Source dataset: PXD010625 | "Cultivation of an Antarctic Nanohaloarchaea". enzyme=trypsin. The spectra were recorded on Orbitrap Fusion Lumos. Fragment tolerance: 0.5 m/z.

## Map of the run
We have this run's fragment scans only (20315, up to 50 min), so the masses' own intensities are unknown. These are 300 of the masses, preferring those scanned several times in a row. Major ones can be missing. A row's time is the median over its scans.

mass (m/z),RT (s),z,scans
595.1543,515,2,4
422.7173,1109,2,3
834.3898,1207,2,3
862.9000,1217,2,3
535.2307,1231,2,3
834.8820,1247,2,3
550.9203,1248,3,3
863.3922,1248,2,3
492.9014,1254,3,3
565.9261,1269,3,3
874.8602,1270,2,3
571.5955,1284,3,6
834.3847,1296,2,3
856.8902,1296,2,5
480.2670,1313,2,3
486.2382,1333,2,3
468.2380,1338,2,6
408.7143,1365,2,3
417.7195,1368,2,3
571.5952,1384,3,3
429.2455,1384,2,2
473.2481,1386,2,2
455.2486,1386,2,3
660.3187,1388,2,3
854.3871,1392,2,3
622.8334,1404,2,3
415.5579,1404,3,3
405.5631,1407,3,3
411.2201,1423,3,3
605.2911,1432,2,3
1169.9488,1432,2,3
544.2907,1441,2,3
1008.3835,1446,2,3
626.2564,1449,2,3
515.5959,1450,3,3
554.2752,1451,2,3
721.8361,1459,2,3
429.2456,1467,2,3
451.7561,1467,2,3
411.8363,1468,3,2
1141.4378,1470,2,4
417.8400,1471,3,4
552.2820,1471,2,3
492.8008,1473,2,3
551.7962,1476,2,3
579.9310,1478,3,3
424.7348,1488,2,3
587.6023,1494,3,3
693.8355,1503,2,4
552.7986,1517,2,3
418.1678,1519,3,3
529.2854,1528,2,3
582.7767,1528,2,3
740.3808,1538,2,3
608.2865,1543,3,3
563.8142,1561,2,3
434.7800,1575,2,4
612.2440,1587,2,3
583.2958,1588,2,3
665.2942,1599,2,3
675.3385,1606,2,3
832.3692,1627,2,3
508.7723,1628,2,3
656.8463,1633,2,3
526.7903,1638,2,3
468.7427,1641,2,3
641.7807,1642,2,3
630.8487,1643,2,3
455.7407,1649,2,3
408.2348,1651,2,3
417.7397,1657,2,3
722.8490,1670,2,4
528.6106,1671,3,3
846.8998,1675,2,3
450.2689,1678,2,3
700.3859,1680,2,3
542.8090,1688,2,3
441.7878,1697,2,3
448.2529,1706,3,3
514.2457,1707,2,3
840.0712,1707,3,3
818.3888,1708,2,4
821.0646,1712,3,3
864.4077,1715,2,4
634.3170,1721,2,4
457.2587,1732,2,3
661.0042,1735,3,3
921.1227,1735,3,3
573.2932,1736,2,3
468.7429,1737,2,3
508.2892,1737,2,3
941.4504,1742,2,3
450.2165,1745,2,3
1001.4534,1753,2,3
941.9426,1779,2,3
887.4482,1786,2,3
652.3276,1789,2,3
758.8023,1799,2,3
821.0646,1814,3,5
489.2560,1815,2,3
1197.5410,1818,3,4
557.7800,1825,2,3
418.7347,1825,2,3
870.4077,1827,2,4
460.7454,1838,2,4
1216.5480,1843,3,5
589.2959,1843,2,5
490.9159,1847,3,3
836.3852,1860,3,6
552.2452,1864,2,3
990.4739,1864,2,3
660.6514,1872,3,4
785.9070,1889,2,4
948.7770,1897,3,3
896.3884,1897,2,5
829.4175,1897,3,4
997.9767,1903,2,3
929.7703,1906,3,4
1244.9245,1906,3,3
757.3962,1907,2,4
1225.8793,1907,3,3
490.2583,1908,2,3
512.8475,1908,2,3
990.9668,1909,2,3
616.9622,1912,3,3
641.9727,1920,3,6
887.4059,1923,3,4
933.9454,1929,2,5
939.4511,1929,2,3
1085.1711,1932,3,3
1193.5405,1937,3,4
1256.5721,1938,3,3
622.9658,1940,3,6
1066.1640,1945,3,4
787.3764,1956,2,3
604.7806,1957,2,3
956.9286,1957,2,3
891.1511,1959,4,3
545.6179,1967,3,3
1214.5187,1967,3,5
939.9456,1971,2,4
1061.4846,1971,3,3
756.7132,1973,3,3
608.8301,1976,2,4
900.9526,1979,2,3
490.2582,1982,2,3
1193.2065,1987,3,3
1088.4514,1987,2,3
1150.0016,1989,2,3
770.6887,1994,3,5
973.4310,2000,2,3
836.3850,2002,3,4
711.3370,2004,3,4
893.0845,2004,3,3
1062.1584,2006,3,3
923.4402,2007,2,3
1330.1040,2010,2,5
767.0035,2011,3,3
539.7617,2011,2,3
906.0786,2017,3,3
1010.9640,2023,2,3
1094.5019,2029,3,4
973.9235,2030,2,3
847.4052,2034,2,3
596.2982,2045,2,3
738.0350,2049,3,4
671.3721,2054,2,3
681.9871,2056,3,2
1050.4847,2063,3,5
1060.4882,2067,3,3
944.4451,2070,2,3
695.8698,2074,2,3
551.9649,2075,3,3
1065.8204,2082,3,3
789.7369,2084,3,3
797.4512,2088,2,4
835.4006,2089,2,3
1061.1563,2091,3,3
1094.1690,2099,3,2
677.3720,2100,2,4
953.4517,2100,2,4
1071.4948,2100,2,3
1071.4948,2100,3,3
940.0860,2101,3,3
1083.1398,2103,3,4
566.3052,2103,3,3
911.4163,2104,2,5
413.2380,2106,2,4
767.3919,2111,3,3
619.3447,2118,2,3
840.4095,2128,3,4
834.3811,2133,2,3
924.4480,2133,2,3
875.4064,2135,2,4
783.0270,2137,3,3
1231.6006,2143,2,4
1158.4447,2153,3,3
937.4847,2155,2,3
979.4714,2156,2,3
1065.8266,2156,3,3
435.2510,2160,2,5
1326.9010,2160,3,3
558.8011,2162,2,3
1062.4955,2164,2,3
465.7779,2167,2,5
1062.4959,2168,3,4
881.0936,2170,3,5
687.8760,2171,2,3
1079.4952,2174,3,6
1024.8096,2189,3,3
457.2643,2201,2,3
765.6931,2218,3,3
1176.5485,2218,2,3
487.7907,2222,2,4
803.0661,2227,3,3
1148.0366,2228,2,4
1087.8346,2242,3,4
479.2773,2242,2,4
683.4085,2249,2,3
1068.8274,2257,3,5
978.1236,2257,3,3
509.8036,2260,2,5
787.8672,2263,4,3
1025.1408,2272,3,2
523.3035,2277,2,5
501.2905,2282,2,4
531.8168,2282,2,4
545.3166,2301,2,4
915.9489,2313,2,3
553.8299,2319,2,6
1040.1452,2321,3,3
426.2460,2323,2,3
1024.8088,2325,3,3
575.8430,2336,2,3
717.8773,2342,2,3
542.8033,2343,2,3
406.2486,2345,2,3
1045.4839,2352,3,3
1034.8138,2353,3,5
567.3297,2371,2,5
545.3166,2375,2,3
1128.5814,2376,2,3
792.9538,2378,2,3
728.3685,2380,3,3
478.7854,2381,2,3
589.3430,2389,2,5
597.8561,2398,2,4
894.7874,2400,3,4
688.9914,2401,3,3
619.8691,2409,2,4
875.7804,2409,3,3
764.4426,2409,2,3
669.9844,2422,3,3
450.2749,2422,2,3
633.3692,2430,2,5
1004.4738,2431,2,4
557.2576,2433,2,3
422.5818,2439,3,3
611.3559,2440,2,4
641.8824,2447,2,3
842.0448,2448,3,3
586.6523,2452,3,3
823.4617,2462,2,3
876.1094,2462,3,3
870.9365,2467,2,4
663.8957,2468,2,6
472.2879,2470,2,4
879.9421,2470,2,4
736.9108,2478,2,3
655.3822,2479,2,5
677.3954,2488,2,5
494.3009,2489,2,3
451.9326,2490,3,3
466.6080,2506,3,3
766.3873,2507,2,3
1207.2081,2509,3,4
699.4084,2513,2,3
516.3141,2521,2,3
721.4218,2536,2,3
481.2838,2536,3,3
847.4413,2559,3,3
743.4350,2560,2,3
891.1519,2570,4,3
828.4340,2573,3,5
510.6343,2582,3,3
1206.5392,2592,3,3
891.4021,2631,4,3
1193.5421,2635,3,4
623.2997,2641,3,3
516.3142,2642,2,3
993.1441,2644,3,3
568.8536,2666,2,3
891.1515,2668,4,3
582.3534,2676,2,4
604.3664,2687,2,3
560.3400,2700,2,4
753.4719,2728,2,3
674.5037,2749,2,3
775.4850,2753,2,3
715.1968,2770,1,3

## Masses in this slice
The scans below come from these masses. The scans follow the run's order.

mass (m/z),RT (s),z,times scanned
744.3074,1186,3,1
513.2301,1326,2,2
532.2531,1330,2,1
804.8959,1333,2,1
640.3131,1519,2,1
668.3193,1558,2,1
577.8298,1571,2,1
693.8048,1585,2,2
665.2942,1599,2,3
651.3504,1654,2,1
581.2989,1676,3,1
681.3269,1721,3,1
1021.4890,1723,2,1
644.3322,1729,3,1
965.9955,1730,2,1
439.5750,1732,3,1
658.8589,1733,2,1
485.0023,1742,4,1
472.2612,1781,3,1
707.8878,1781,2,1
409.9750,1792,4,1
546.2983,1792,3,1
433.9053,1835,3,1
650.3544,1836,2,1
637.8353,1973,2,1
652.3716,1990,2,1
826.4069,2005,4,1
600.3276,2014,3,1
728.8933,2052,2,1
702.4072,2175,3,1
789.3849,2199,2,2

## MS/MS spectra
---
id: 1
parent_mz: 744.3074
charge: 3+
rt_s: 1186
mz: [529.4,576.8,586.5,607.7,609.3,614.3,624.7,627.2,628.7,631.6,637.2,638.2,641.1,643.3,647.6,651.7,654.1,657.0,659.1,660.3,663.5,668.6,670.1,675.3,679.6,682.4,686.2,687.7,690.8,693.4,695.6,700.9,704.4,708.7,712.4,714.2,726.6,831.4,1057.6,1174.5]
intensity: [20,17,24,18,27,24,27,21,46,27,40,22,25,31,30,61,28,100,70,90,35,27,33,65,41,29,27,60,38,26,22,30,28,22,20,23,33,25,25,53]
Assignments: no ion series assigned
Match: unassigned

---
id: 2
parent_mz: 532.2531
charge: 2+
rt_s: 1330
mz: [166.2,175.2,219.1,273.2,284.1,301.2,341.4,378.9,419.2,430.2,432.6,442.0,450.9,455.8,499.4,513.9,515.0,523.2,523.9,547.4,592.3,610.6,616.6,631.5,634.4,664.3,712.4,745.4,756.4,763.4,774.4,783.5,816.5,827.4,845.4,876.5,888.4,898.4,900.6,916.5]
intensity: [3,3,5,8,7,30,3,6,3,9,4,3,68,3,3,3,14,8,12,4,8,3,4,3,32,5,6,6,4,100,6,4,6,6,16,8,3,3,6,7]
Assignments: 175.2 is y1 +R | 419.2 is y3 +MI | 547.4 is y4 +Q | 634.4 is y5 +S | 763.4 is y6 +E | 900.6 is y7 +H | 450.9 is y7²⁺ | 301.2 is b2 +YH | 430.2 is b3 +E | 745.4 is y6-H2O | 499.4 is b4-H2O | 273.2 is a2
Match: YHESQMIR
Match probability: 99%

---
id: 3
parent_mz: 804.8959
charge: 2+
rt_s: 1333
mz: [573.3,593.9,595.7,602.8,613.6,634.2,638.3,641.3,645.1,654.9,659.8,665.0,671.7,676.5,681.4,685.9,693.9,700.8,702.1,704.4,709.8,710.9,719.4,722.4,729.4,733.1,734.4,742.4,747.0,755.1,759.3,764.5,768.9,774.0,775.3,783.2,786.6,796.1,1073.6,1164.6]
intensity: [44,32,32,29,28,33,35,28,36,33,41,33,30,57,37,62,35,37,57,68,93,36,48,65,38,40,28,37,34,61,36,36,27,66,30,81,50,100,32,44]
Assignments: no ion series assigned
Match: unknown

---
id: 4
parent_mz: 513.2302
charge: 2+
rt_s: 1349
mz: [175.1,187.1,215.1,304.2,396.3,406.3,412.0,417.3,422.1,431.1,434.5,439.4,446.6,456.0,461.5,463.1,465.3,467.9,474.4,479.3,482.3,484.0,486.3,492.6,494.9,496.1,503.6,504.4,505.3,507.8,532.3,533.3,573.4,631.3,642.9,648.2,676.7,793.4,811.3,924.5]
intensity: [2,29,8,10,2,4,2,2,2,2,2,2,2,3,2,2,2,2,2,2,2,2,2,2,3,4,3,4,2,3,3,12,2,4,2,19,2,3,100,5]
Assignments: 175.1 is y1 +R | 304.2 is y2 +E | 533.3 is y4 +ND | 648.2 is y5 +D | 811.3 is y6 +Y | 406.3 is y6²⁺ | 924.5 is y7 +L | 215.1 is b2 +TL | 631.3 is y5-NH3 | 793.4 is y6-H2O | 187.1 is a2 | 504.4 is precursor-H2O²⁺
Match: TLYDNDER
Match probability: 99%

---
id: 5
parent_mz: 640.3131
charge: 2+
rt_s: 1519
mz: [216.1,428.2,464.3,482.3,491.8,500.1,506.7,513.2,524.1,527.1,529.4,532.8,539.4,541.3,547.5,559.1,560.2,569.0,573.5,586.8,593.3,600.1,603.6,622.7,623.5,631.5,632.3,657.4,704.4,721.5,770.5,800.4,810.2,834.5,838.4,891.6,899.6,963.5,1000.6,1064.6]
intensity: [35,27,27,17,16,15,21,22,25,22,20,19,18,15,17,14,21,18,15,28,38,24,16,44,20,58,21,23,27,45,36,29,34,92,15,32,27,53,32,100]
Assignments: 464.3 is y4 | 593.3 is y5 +E | 721.5 is y6 +Q | 834.5 is y7 +L | 963.5 is y8 +E | 482.3 is y8²⁺ | 1064.6 is y9 +T | 532.8 is y9²⁺ | 216.1 is b2 +TN | 704.4 is y6-NH3 | 428.2 is b4-H2O | 541.3 is b5-H2O | 631.5 is precursor-H2O²⁺
Match: TNTELQEGLM(ox)K
Match probability: 98%

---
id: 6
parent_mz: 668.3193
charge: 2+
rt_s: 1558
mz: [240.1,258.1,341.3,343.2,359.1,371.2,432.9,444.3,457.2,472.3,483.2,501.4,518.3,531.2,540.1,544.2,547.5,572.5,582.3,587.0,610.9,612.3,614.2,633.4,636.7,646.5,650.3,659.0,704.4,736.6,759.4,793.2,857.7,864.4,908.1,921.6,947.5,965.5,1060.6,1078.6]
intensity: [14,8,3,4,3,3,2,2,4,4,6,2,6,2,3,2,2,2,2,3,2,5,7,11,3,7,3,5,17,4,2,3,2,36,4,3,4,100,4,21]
Assignments: 518.3 is y5 | 633.4 is y6 +D | 704.4 is y7 +A | 864.4 is y8 +C(cam) | 432.9 is y8²⁺ | 965.5 is y9 +T | 483.2 is y9²⁺ | 1078.6 is y10 +I | 258.1 is b3 +GSL | 371.2 is b4 +I | 472.3 is b5 +T | 947.5 is y9-H2O | 1060.6 is y10-H2O | 240.1 is b3-H2O | 343.2 is a4 | 444.3 is a5
Match: GSLITC(cam)ADNTGAR
Match probability: 99%

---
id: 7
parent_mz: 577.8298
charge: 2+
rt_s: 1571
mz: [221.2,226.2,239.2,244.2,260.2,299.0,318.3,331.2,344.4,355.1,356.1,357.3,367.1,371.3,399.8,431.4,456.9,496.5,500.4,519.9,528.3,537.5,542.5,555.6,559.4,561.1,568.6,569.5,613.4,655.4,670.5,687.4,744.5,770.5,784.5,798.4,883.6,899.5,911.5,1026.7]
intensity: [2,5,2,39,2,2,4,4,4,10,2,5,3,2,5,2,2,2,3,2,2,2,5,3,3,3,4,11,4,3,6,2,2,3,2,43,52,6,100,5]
Assignments: 244.2 is y2 +PK | 357.3 is y3 +L | 655.4 is y6 +LGQ | 784.5 is y7 +E | 899.5 is y8 +D | 528.3 is y9²⁺ +R | 371.3 is b3 +VRD | 500.4 is b4 +E | 613.4 is b5 +L | 670.5 is b6 +G | 798.4 is b7 +Q | 911.5 is b8 +L | 226.2 is y2-H2O | 239.2 is b2-NH3 | 770.5 is a7 | 883.6 is a8
Match: VRDELGQLPK
Match probability: 99%

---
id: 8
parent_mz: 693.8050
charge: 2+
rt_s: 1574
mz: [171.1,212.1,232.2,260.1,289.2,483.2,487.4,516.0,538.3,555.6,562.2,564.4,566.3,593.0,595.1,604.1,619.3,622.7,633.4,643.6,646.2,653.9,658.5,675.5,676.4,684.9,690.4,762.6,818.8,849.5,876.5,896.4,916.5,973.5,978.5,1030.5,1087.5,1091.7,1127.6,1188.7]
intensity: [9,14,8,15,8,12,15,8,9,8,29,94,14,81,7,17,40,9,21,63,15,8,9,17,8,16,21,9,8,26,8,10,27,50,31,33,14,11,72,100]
Assignments: 232.2 is y2 +GR | 562.2 is y5 +TGD(cam) | 619.3 is y6 +G | 690.4 is y7 +A | 876.5 is y8 +W | 973.5 is y9 +P | 487.4 is y9²⁺ | 1030.5 is y10 +G | 516.0 is y10²⁺ | 1087.5 is y11 +G | 593.0 is y12²⁺ +P | 483.2 is a6 | 1127.6 is a12 | 684.9 is precursor-H2O²⁺
Match: SDPGGPWAGTGD(cam)GR
Match probability: 55%
Close rivals: anything else, 45%

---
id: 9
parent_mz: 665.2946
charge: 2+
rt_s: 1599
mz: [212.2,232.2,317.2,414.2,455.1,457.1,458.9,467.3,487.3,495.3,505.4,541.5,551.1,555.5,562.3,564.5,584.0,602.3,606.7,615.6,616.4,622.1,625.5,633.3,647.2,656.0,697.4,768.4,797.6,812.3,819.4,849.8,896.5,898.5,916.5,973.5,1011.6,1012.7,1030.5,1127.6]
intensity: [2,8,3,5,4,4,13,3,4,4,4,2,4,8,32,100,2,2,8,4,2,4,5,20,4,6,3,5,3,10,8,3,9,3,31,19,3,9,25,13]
Assignments: 232.2 is y2 +GR | 505.4 is y5 +TGD | 562.3 is y6 +G | 633.3 is y7 +A | 317.2 is y7²⁺ | 819.4 is y8 +W | 916.5 is y9 +P | 458.9 is y9²⁺ | 973.5 is y10 +G | 1030.5 is y11 +G | 1127.6 is y12 +P | 564.5 is y12²⁺ | 414.2 is b5 | 697.4 is b7 +PW | 768.4 is b8 +A | 1012.7 is y11-H2O
Match: SDPGGPWAGTGDGR
Match probability: 99%

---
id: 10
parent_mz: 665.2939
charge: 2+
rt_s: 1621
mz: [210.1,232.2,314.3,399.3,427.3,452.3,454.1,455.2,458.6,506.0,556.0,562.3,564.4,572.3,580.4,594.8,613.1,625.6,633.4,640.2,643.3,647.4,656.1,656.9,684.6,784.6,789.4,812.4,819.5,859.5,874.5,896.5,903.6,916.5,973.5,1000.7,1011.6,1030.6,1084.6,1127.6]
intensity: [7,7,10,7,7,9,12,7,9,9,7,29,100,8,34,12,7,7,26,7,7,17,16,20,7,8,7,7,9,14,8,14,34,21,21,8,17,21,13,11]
Same precursor as scan 9 and at about the same time. Recurring here: scan 9's y6, y7, y8, y9, y10, y11, y12 and y12²⁺.
Assignments: 232.2 is y2 +GR | 562.3 is y6 | 633.4 is y7 +A | 819.5 is y8 +W | 916.5 is y9 +P | 973.5 is y10 +G | 1030.6 is y11 +G | 1127.6 is y12 +P | 564.4 is y12²⁺
Match: SDPGGPWAGTGDGR
Match probability: 99%

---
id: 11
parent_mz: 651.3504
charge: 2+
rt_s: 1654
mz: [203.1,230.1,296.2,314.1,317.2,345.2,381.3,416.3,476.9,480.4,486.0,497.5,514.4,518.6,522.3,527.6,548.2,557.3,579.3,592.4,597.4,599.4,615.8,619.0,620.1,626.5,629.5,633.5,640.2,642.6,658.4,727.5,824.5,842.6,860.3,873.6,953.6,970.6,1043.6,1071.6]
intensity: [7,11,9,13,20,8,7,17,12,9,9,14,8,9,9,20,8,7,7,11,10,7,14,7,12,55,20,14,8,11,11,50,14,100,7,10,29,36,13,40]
Assignments: 317.2 is y3 +AVK | 416.3 is y4 +V | 626.5 is y6 +PI | 727.5 is y7 +T | 842.6 is y8 +D | 970.6 is y9 +Q | 486.0 is y9²⁺ | 1071.6 is y10 +T | 824.5 is y8-H2O | 953.6 is y9-NH3 | 476.9 is y9-H2O²⁺ | 314.1 is b3-H2O | 557.3 is b5-H2O | 658.4 is b6-H2O | 203.1 is a2 | 642.6 is precursor-H2O²⁺
Match: ETTQDTPIVAVK
Match probability: 99%

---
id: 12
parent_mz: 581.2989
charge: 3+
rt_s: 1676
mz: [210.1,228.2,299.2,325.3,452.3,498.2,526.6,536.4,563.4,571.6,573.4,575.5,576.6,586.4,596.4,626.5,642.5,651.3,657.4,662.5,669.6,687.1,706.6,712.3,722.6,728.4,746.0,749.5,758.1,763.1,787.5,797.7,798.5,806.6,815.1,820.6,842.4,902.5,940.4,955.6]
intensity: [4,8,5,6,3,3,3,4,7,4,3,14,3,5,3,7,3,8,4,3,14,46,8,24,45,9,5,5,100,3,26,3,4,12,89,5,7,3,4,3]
Assignments: 787.5 is y7 | 902.5 is y8 +D | 651.3 is y11²⁺ +QRD | 687.1 is y12²⁺ +A | 722.6 is y13²⁺ +A | 758.1 is y14²⁺ +A | 815.1 is y15²⁺ +N | 228.2 is b2 +IN | 299.2 is b3 +A | 955.6 is b9 | 210.1 is b2-H2O
Match: INAAAQRDDPDSLLSR
Match probability: 99%

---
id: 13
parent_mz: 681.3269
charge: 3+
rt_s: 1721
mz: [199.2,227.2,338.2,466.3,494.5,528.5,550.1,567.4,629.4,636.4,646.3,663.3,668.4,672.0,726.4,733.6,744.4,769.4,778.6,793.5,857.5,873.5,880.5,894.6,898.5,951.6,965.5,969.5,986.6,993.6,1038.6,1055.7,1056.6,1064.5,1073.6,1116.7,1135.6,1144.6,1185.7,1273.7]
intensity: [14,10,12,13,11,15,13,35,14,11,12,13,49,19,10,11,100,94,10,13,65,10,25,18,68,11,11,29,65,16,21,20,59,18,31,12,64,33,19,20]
Assignments: 338.2 is y2 +YR | 466.3 is y3 +Q | 567.4 is y4 +T | 668.4 is y5 +T | 769.4 is y6 +T | 898.5 is y7 +E | 969.5 is y8 +A | 1056.6 is y9 +S | 1185.7 is y10 +E | 629.4 is b5 | 744.4 is b6 +D | 857.5 is b7 +I | 986.6 is b8 +E | 1073.6 is b9 +S | 1144.6 is b10 +A | 1273.7 is b11 +E | 880.5 is y7-H2O | 726.4 is b6-H2O | 1055.7 is b9-H2O | 528.5 is b9-H2O²⁺
Match: ERLTEDIESAETTTQYR
Match probability: 99%

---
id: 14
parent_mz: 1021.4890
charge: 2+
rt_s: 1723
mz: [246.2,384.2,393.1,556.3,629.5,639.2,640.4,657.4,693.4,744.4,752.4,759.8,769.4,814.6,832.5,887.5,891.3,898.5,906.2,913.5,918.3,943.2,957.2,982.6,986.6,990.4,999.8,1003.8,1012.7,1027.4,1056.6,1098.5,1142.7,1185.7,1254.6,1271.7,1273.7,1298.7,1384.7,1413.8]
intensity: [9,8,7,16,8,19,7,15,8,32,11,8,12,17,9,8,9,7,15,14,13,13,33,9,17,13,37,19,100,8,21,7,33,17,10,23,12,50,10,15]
The same neutral mass as scan 13, at another charge and at about the same time. The peaks in common include scan 13's b5, b6, b8, b11, y6, y7, y9 and y10.
Assignments: 769.4 is y6 | 898.5 is y7 +E | 1056.6 is y9 +SA | 1185.7 is y10 +E | 1298.7 is y11 +I | 1413.8 is y12 +D | 957.2 is y16²⁺ | 629.5 is b5 | 744.4 is b6 +D | 986.6 is b8 +IE | 1273.7 is b11 +SAE | 752.4 is y6-NH3 | 1012.7 is precursor-H2O²⁺
Match: ERLTEDIESAETTTQYR
Match probability: 90%

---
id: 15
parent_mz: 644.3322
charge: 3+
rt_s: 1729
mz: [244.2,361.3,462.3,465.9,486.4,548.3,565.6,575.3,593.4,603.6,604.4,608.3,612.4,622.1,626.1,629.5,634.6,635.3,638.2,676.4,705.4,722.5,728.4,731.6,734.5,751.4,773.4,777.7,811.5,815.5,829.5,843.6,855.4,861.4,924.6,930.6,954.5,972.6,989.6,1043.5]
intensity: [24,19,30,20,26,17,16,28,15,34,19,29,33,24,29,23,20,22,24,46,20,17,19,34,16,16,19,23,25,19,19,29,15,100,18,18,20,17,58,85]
Assignments: 361.3 is y3 +GER | 462.3 is y4 +T | 575.3 is y5 +I | 676.4 is y6 +T | 861.4 is y8 +GQ | 989.6 is y9 +Q | 728.4 is b7 | 829.5 is b8 +T | 486.4 is y9-H2O²⁺ | 593.4 is y11-H2O²⁺ | 612.4 is b6-NH3 | 811.5 is b8-H2O
Match: SGQVQEVTIQGQTITGER
Match probability: 99%

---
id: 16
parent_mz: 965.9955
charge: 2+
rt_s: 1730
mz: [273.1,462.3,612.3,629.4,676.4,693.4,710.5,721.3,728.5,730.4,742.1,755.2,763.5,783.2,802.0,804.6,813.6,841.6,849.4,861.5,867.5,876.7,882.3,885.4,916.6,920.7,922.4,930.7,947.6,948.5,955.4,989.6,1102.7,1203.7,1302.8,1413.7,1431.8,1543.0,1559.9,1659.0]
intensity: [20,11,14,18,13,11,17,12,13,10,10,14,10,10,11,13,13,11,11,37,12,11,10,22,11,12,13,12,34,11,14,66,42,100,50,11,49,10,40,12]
The same neutral mass as scan 15, at another charge and at about the same time. Recurring here: scan 15's b7, y4, y6, y8 and y9.
Assignments: 462.3 is y4 | 676.4 is y6 +TI | 804.6 is y7 +Q | 861.5 is y8 +G | 989.6 is y9 +Q | 1102.7 is y10 +I | 1203.7 is y11 +T | 1302.8 is y12 +V | 1431.8 is y13 +E | 1559.9 is y14 +Q | 1659.0 is y15 +V | 273.1 is b3 +SGQ | 629.4 is b6 +VQE | 728.5 is b7 +V | 1413.7 is y13-H2O | 612.3 is b6-NH3 | 710.5 is b7-H2O
Match: SGQVQEVTIQGQTITGER
Match probability: 99%

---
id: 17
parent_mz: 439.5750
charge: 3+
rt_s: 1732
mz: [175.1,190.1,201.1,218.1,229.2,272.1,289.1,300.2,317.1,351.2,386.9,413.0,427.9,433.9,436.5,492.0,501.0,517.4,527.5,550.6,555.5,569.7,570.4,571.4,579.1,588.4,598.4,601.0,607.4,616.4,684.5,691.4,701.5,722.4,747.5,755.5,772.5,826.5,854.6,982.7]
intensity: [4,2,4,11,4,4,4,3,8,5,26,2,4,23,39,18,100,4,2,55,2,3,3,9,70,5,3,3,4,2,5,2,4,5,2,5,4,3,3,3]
Assignments: 175.1 is y1 +R | 517.4 is y4 +SVR | 588.4 is y5 +A | 701.5 is y6 +L | 351.2 is y6²⁺ | 772.5 is y7 +A | 386.9 is y7²⁺ | 436.5 is y8²⁺ +V | 501.0 is y9²⁺ +E | 550.6 is y10²⁺ +V | 579.1 is y11²⁺ +G | 218.1 is b2 +C(cam)G | 317.1 is b3 +V | 616.4 is b6 +EVA | 571.4 is y5-NH3 | 755.5 is y7-NH3 | 492.0 is y9-H2O²⁺ | 598.4 is b6-H2O | 190.1 is a2 | 289.1 is a3 | 433.9 is precursor-H2O³⁺
Match: C(cam)GVEVALASVRR
Match probability: 99%

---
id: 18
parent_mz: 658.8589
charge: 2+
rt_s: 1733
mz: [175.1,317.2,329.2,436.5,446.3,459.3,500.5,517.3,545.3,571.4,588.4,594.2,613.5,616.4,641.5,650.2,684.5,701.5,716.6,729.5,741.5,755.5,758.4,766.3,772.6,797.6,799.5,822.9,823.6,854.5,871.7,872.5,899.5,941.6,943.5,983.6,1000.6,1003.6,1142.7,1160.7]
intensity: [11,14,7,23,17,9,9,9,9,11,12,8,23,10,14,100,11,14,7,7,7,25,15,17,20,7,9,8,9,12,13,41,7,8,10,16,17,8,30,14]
Same neutral mass as scan 17, at another charge and at about the same time. Shared peaks include that scan's b3, b6, y1, y5, y6, y7 and y8²⁺.
Assignments: 175.1 is y1 +R | 588.4 is y5 | 701.5 is y6 +L | 772.6 is y7 +A | 871.7 is y8 +V | 436.5 is y8²⁺ | 1000.6 is y9 +E | 317.2 is b3 +C(cam)GV | 446.3 is b4 +E | 545.3 is b5 +V | 616.4 is b6 +A | 729.5 is b7 +L | 1142.7 is b11 | 571.4 is y5-NH3 | 684.5 is y6-NH3 | 755.5 is y7-NH3 | 854.5 is y8-NH3 | 983.6 is y9-NH3 | 517.3 is y4 or a5 | 650.2 is precursor-H2O²⁺
Match: C(cam)GVEVALASVRR
Match probability: 99%

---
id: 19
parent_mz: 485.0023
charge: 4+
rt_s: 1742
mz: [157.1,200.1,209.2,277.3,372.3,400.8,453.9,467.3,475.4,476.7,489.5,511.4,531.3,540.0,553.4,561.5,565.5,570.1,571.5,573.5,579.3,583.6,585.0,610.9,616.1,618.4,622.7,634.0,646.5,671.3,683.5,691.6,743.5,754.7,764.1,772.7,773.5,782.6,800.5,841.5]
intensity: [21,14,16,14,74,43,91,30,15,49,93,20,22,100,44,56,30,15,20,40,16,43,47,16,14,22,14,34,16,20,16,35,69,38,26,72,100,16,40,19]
Assignments: 743.5 is y6 | 372.3 is y6²⁺ | 453.9 is y7²⁺ +Y | 489.5 is y8²⁺ +A | 540.0 is y9²⁺ +T | 583.6 is y10²⁺ +S | 634.0 is y11²⁺ +T | 691.6 is y12²⁺ +D | 772.7 is y13²⁺ +Y | 841.5 is y14²⁺ +H | 561.5 is y14³⁺ | 585.0 is y15³⁺ +A | 622.7 is y16³⁺ +I | 671.3 is b6 | 764.1 is y13-H2O²⁺ | 157.1 is a2 or y1-H2O
Match: AIAHYDTSTAYVEALRR
Match probability: 99%

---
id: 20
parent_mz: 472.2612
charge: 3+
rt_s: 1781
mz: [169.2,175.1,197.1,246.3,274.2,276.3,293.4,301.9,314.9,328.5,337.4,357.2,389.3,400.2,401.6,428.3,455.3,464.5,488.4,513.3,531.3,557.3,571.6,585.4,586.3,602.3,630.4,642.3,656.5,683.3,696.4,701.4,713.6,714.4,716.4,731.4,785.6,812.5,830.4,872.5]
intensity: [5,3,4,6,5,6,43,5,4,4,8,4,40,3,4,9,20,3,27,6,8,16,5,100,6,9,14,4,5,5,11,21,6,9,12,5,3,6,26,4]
Assignments: 175.1 is y1 +R | 276.3 is y2 +T | 389.3 is y3 +L | 488.4 is y4 +V | 585.4 is y5 +P | 293.4 is y5²⁺ | 714.4 is y6 +E | 785.6 is y7 +A | 571.6 is y10²⁺ +KEV | 274.2 is b2 +SW | 531.3 is b4 +KE | 630.4 is b5 +V | 701.4 is b6 +A | 830.4 is b7 +E | 464.5 is b8²⁺ +P | 696.4 is y6-H2O | 513.3 is b4-H2O | 683.3 is b6-H2O | 812.5 is b7-H2O | 455.3 is b8-H2O²⁺ | 602.3 is a5 | 586.3 is y5+i
Match: SWKEVAEPVLTR
Match probability: 99%

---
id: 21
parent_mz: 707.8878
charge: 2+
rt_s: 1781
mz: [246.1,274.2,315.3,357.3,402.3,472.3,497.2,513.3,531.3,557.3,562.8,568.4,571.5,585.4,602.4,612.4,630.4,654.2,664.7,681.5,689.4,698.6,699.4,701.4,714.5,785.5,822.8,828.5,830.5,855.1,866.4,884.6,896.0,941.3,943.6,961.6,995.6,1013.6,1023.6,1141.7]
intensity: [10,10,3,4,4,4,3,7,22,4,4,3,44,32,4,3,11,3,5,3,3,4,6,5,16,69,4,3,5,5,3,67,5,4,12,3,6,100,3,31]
Same neutral mass as scan 20, in a different charge state and at about the same time. Recurring here: that scan's b4, b5, b6, b7, y5, y6, y7 and y10²⁺.
Assignments: 585.4 is y5 | 714.5 is y6 +E | 785.5 is y7 +A | 884.6 is y8 +V | 1013.6 is y9 +E | 1141.7 is y10 +K | 571.5 is y10²⁺ | 664.7 is y11²⁺ +W | 274.2 is b2 +SW | 402.3 is b3 +K | 531.3 is b4 +E | 630.4 is b5 +V | 701.4 is b6 +A | 830.5 is b7 +E | 568.4 is y5-NH3 | 995.6 is y9-H2O | 513.3 is b4-H2O | 612.4 is b5-H2O | 246.1 is a2 | 602.4 is a5
Match: SWKEVAEPVLTR
Match probability: 99%

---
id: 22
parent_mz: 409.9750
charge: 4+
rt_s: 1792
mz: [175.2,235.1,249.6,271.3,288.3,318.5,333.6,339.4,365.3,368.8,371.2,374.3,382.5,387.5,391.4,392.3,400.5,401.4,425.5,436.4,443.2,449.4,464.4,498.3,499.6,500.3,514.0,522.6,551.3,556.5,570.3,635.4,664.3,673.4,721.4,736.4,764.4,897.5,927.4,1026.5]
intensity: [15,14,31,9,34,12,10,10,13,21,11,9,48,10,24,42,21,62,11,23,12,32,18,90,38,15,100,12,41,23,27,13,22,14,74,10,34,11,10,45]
Assignments: 175.2 is y1 +R | 288.3 is y2 +L | 401.4 is y3 +L | 498.3 is y4 +P | 371.2 is y6²⁺ +EI | 897.5 is b7 | 449.4 is b7²⁺ | 1026.5 is b8 +E | 514.0 is b8²⁺ | 570.3 is b9²⁺ +I | 271.3 is y2-NH3 | 764.4 is b6-H2O
Match: VYHERPDEIPLLR
Match probability: 99%

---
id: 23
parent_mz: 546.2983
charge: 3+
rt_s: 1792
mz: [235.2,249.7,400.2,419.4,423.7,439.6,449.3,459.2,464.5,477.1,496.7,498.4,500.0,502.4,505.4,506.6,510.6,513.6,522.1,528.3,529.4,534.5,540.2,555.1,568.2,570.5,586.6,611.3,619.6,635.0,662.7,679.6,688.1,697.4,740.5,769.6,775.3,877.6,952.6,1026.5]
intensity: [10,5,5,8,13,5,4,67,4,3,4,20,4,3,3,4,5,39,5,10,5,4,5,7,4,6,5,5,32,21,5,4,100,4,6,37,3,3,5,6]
Same neutral mass as scan 22, at another charge and at about the same time. Recurring here: scan 22's b7²⁺, b8, b9²⁺ and y4.
Assignments: 498.4 is y4 | 249.7 is y4²⁺ | 740.5 is y6 +EI | 952.6 is y8 +PD | 555.1 is y9²⁺ +R | 619.6 is y10²⁺ +E | 688.1 is y11²⁺ +H | 459.2 is y11³⁺ | 769.6 is y12²⁺ +Y | 400.2 is b3 +VYH | 449.3 is b7²⁺ | 1026.5 is b8 +E | 570.5 is b9²⁺ +I | 235.2 is a2 | 513.6 is y12³⁺ or b8²⁺
Match: VYHERPDEIPLLR
Match probability: 99%

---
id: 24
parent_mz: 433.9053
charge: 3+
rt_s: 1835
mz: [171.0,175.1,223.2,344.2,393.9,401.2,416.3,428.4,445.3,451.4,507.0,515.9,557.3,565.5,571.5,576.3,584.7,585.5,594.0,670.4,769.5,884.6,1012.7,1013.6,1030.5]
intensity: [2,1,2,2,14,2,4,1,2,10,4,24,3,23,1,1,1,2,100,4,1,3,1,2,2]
Assignments: 175.1 is y1 +R | 445.3 is y3 +NR | 393.9 is y6²⁺ +VLE | 451.4 is y7²⁺ +D | 1030.5 is y8 +E | 515.9 is y8²⁺ | 565.5 is y9²⁺ +V | 594.0 is y10²⁺ +G | 171.0 is b2 +LG | 557.3 is y4-NH3 | 670.4 is y5-NH3 | 884.6 is y7-NH3 | 1013.6 is y8-NH3 | 507.0 is y8-H2O²⁺
Match: LGVEDVLENRR
Match probability: 99%

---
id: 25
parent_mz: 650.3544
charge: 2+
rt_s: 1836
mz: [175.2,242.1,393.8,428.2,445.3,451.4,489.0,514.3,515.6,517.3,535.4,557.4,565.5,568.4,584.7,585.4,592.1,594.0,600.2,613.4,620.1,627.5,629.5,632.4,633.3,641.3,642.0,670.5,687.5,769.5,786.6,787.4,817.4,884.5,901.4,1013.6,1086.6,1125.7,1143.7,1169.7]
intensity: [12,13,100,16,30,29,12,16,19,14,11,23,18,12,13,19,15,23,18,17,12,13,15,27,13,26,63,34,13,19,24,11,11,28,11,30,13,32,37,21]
The same neutral mass as scan 24, at another charge and at about the same time. The peaks in common include that scan's y1, y3, y6²⁺, y7²⁺, y9²⁺ and y10²⁺.
Assignments: 175.2 is y1 +R | 445.3 is y3 +NR | 687.5 is y5 +LE | 786.6 is y6 +V | 393.8 is y6²⁺ | 901.4 is y7 +D | 451.4 is y7²⁺ | 565.5 is y9²⁺ +VE | 594.0 is y10²⁺ +G | 514.3 is b5 | 613.4 is b6 +V | 1125.7 is b10 | 428.2 is y3-NH3 | 557.4 is y4-NH3 | 769.5 is y6-NH3 | 884.5 is y7-NH3 | 1013.6 is y8-NH3 | 1169.7 is y10-NH3 | 242.1 is a3 | 641.3 is precursor-H2O²⁺ | 787.4 is y6+i
Match: LGVEDVLENRR
Match probability: 99%

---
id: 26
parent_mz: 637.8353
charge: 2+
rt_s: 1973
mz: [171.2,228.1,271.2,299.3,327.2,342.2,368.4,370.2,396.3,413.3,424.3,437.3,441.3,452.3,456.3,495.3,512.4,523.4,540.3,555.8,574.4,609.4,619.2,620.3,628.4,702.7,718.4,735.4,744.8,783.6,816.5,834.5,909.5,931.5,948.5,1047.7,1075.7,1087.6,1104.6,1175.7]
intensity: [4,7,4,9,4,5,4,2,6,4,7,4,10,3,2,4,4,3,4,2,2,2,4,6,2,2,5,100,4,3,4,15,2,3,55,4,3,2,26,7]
Assignments: 452.3 is y3 +YNR | 735.4 is y5 +PW | 368.4 is y5²⁺ | 834.5 is y6 +V | 948.5 is y7 +N | 1047.7 is y8 +V | 1104.6 is y9 +G | 1175.7 is y10 +A | 171.2 is b2 +VA | 228.1 is b3 +G | 327.2 is b4 +V | 441.3 is b5 +N | 540.3 is b6 +V | 271.2 is y2-H2O | 718.4 is y5-NH3 | 816.5 is y6-H2O | 931.5 is y7-NH3 | 1087.6 is y9-NH3 | 424.3 is b5-NH3 | 523.4 is b6-NH3 | 299.3 is a4 | 413.3 is a5 | 512.4 is a6
Match: VAGVNVPWYNR
Match probability: 99%

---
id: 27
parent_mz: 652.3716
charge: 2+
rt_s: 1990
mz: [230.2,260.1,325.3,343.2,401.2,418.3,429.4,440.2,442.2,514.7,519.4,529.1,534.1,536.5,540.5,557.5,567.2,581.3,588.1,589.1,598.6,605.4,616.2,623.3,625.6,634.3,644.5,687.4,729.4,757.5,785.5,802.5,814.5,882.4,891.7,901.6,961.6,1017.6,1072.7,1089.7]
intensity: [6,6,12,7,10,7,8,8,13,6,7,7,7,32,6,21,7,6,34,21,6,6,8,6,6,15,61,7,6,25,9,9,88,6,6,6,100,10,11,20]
Assignments: 557.5 is y5 | 644.5 is y6 +S | 757.5 is y7 +I | 814.5 is y8 +G | 961.6 is y9 +F | 1089.7 is y10 +Q | 343.2 is b3 +LTQ | 540.5 is y5-NH3 | 1072.7 is y10-NH3 | 536.5 is y10-H2O²⁺ | 325.3 is b3-H2O | 729.4 is b7-H2O | 519.4 is a5
Match: LTQFGISPTAIR
Match probability: 50%
Close rivals: ITQFGISPTAIR, 50%
I/L variants: identical fragment masses.

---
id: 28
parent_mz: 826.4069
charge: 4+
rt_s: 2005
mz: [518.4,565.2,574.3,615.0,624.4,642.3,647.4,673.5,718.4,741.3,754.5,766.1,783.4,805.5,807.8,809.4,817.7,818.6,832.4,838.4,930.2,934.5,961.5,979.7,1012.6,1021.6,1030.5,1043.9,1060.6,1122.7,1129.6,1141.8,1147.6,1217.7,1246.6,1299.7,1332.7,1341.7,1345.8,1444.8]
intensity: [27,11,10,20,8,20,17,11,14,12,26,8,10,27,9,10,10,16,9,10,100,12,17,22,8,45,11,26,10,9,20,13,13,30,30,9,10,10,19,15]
Assignments: 518.4 is y4 | 647.4 is y5 +E | 718.4 is y6 +A | 805.5 is y7 +S | 934.5 is y8 +E | 1021.6 is y9 +S | 1217.7 is y11 +PV | 1332.7 is y12 +D | 930.2 is y17²⁺ | 979.7 is y18²⁺ +V | 832.4 is b7 | 961.5 is b8 +E | 1060.6 is b9 +V | 1147.6 is b10 +S | 574.3 is b10²⁺ | 1246.6 is b11 +V | 1345.8 is b12 +V | 673.5 is b12²⁺ | 1444.8 is b13 +V | 1141.8 is b21²⁺ | 1341.7 is y25-H2O²⁺ | 1129.6 is b10-H2O | 1043.9 is b19²⁺ or b29³⁺
Match: KFDDPTQEVSVVVPADKDDPVSESAEPVFR
Match probability: 99%

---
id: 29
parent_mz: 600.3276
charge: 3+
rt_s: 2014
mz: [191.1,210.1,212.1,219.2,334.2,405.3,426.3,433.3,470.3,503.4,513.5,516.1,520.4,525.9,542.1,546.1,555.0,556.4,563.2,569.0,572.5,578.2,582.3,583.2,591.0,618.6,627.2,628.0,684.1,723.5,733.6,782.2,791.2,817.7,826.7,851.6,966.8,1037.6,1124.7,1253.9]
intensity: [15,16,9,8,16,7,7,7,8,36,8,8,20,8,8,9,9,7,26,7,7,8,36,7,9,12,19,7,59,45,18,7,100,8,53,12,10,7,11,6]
Assignments: 513.5 is y4 | 723.5 is y6 +PL | 851.6 is y7 +K | 426.3 is y7²⁺ | 966.8 is y8 +D | 1037.6 is y9 +A | 1124.7 is y10 +S | 563.2 is y10²⁺ | 1253.9 is y11 +E | 627.2 is y11²⁺ | 684.1 is y12²⁺ +L | 733.6 is y13²⁺ +V | 791.2 is y14²⁺ +D | 826.7 is y15²⁺ +A | 219.2 is b2 +FA | 334.2 is b3 +D | 433.3 is b4 +V | 618.6 is y11-H2O²⁺ | 817.7 is y15-H2O²⁺ | 405.3 is a4
Match: FADVLESADKPLLQPR
Match probability: 99%

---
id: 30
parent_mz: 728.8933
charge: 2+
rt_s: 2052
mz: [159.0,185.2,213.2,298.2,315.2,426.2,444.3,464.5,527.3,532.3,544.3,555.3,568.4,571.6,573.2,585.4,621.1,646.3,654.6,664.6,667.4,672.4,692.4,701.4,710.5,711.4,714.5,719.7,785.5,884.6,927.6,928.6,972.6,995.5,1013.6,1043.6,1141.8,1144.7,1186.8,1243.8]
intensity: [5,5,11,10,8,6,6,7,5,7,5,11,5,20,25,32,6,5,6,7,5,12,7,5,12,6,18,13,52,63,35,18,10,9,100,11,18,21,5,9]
Relative to scan 20, this peptide measures about 42.01 Da heavier. The peaks in common include scan 20's y5, y6, y7 and y10²⁺. Moved by the same mass: scan 20's b4 to 573.2, b5 to 672.4.
Assignments: 585.4 is y5 | 714.5 is y6 +E | 785.5 is y7 +A | 884.6 is y8 +V | 1013.6 is y9 +E | 1141.8 is y10 +K | 571.6 is y10²⁺ | 664.6 is y11²⁺ +W | 444.3 is b3 +(ac)-SWK | 573.2 is b4 +E | 672.4 is b5 +V | 568.4 is y5-NH3 | 995.5 is y9-H2O | 298.2 is b2-H2O | 426.2 is b3-H2O | 555.3 is b4-H2O | 654.6 is b5-H2O | 719.7 is precursor-H2O²⁺ | 159.0 is W immonium
Match: (ac)-SWKEVAEPVLTR
Match probability: 99%

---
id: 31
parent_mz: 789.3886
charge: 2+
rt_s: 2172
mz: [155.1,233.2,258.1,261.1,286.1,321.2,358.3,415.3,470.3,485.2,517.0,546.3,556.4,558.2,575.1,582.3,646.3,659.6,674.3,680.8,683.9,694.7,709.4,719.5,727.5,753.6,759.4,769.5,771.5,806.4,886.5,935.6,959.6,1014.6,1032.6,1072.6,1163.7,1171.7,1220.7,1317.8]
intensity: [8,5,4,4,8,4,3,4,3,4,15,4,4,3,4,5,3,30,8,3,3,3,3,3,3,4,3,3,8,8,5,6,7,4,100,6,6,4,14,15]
Assignments: 719.5 is y6 | 806.4 is y7 +S | 935.6 is y8 +E | 1032.6 is y9 +P | 517.0 is y9²⁺ | 1163.7 is y10 +M | 582.3 is y10²⁺ | 1220.7 is y11 +G | 1317.8 is y12 +P | 659.6 is y12²⁺ | 261.1 is b2 +ME | 358.3 is b3 +P | 415.3 is b4 +G | 546.3 is b5 +M | 1014.6 is y9-H2O | 233.2 is a2
Match: MEPGMPESFNVLVK
Match probability: 99%

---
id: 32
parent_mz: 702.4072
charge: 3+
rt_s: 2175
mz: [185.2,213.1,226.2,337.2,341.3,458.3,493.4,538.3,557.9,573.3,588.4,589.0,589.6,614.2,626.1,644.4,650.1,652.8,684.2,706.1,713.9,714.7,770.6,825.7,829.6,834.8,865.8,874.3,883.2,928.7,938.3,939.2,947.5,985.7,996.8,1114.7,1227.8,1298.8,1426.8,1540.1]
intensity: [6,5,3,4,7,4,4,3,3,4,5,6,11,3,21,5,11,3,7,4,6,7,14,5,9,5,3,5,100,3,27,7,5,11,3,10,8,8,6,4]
Assignments: 458.3 is y4 | 573.3 is y5 +D | 644.4 is y6 +A | 829.6 is y8 +GK | 985.7 is y10 +GV | 493.4 is y10²⁺ | 1114.7 is y11 +E | 557.9 is y11²⁺ | 1227.8 is y12 +L | 1298.8 is y13 +A | 650.1 is y13²⁺ | 1426.8 is y14 +Q | 713.9 is y14²⁺ | 1540.1 is y15 +L | 770.6 is y15²⁺ | 834.8 is y16²⁺ +Q | 883.2 is y17²⁺ +P | 996.8 is y19²⁺ +VQ | 213.1 is b2 +IV | 341.3 is b3 +Q | 589.6 is b11²⁺ | 185.2 is a2 | 538.3 is a5 | 626.1 is y18-H2O³⁺ or y18-NH3³⁺
Match: IVQPQLQALEGVGKADLLGR
Match probability: 99%

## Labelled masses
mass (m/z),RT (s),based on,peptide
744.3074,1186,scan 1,unknown
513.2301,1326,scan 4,TLYDNDER
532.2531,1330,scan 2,YHESQMIR
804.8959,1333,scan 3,unknown
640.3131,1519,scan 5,TNTELQEGLM(ox)K
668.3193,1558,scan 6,GSLITC(cam)ADNTGAR
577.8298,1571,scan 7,VRDELGQLPK
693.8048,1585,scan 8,SDPGGPWAGTGD(cam)GR (uncertain)
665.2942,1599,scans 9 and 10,SDPGGPWAGTGDGR
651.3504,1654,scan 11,ETTQDTPIVAVK
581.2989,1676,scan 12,INAAAQRDDPDSLLSR
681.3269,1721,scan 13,ERLTEDIESAETTTQYR
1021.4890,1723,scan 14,ERLTEDIESAETTTQYR
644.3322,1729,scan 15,SGQVQEVTIQGQTITGER
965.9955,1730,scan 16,SGQVQEVTIQGQTITGER
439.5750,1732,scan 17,C(cam)GVEVALASVRR
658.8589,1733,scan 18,C(cam)GVEVALASVRR
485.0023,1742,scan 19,AIAHYDTSTAYVEALRR
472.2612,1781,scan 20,SWKEVAEPVLTR
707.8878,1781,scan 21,SWKEVAEPVLTR
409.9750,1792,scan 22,VYHERPDEIPLLR
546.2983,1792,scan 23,VYHERPDEIPLLR
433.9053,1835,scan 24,LGVEDVLENRR
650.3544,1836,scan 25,LGVEDVLENRR
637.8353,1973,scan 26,VAGVNVPWYNR
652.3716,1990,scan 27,LTQFGISPTAIR (I or L uncertain)
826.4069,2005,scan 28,KFDDPTQEVSVVVPADKDDPVSESAEPVFR
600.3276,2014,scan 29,FADVLESADKPLLQPR
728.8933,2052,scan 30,(ac)-SWKEVAEPVLTR
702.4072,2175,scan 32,IVQPQLQALEGVGKADLLGR
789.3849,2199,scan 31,MEPGMPESFNVLVK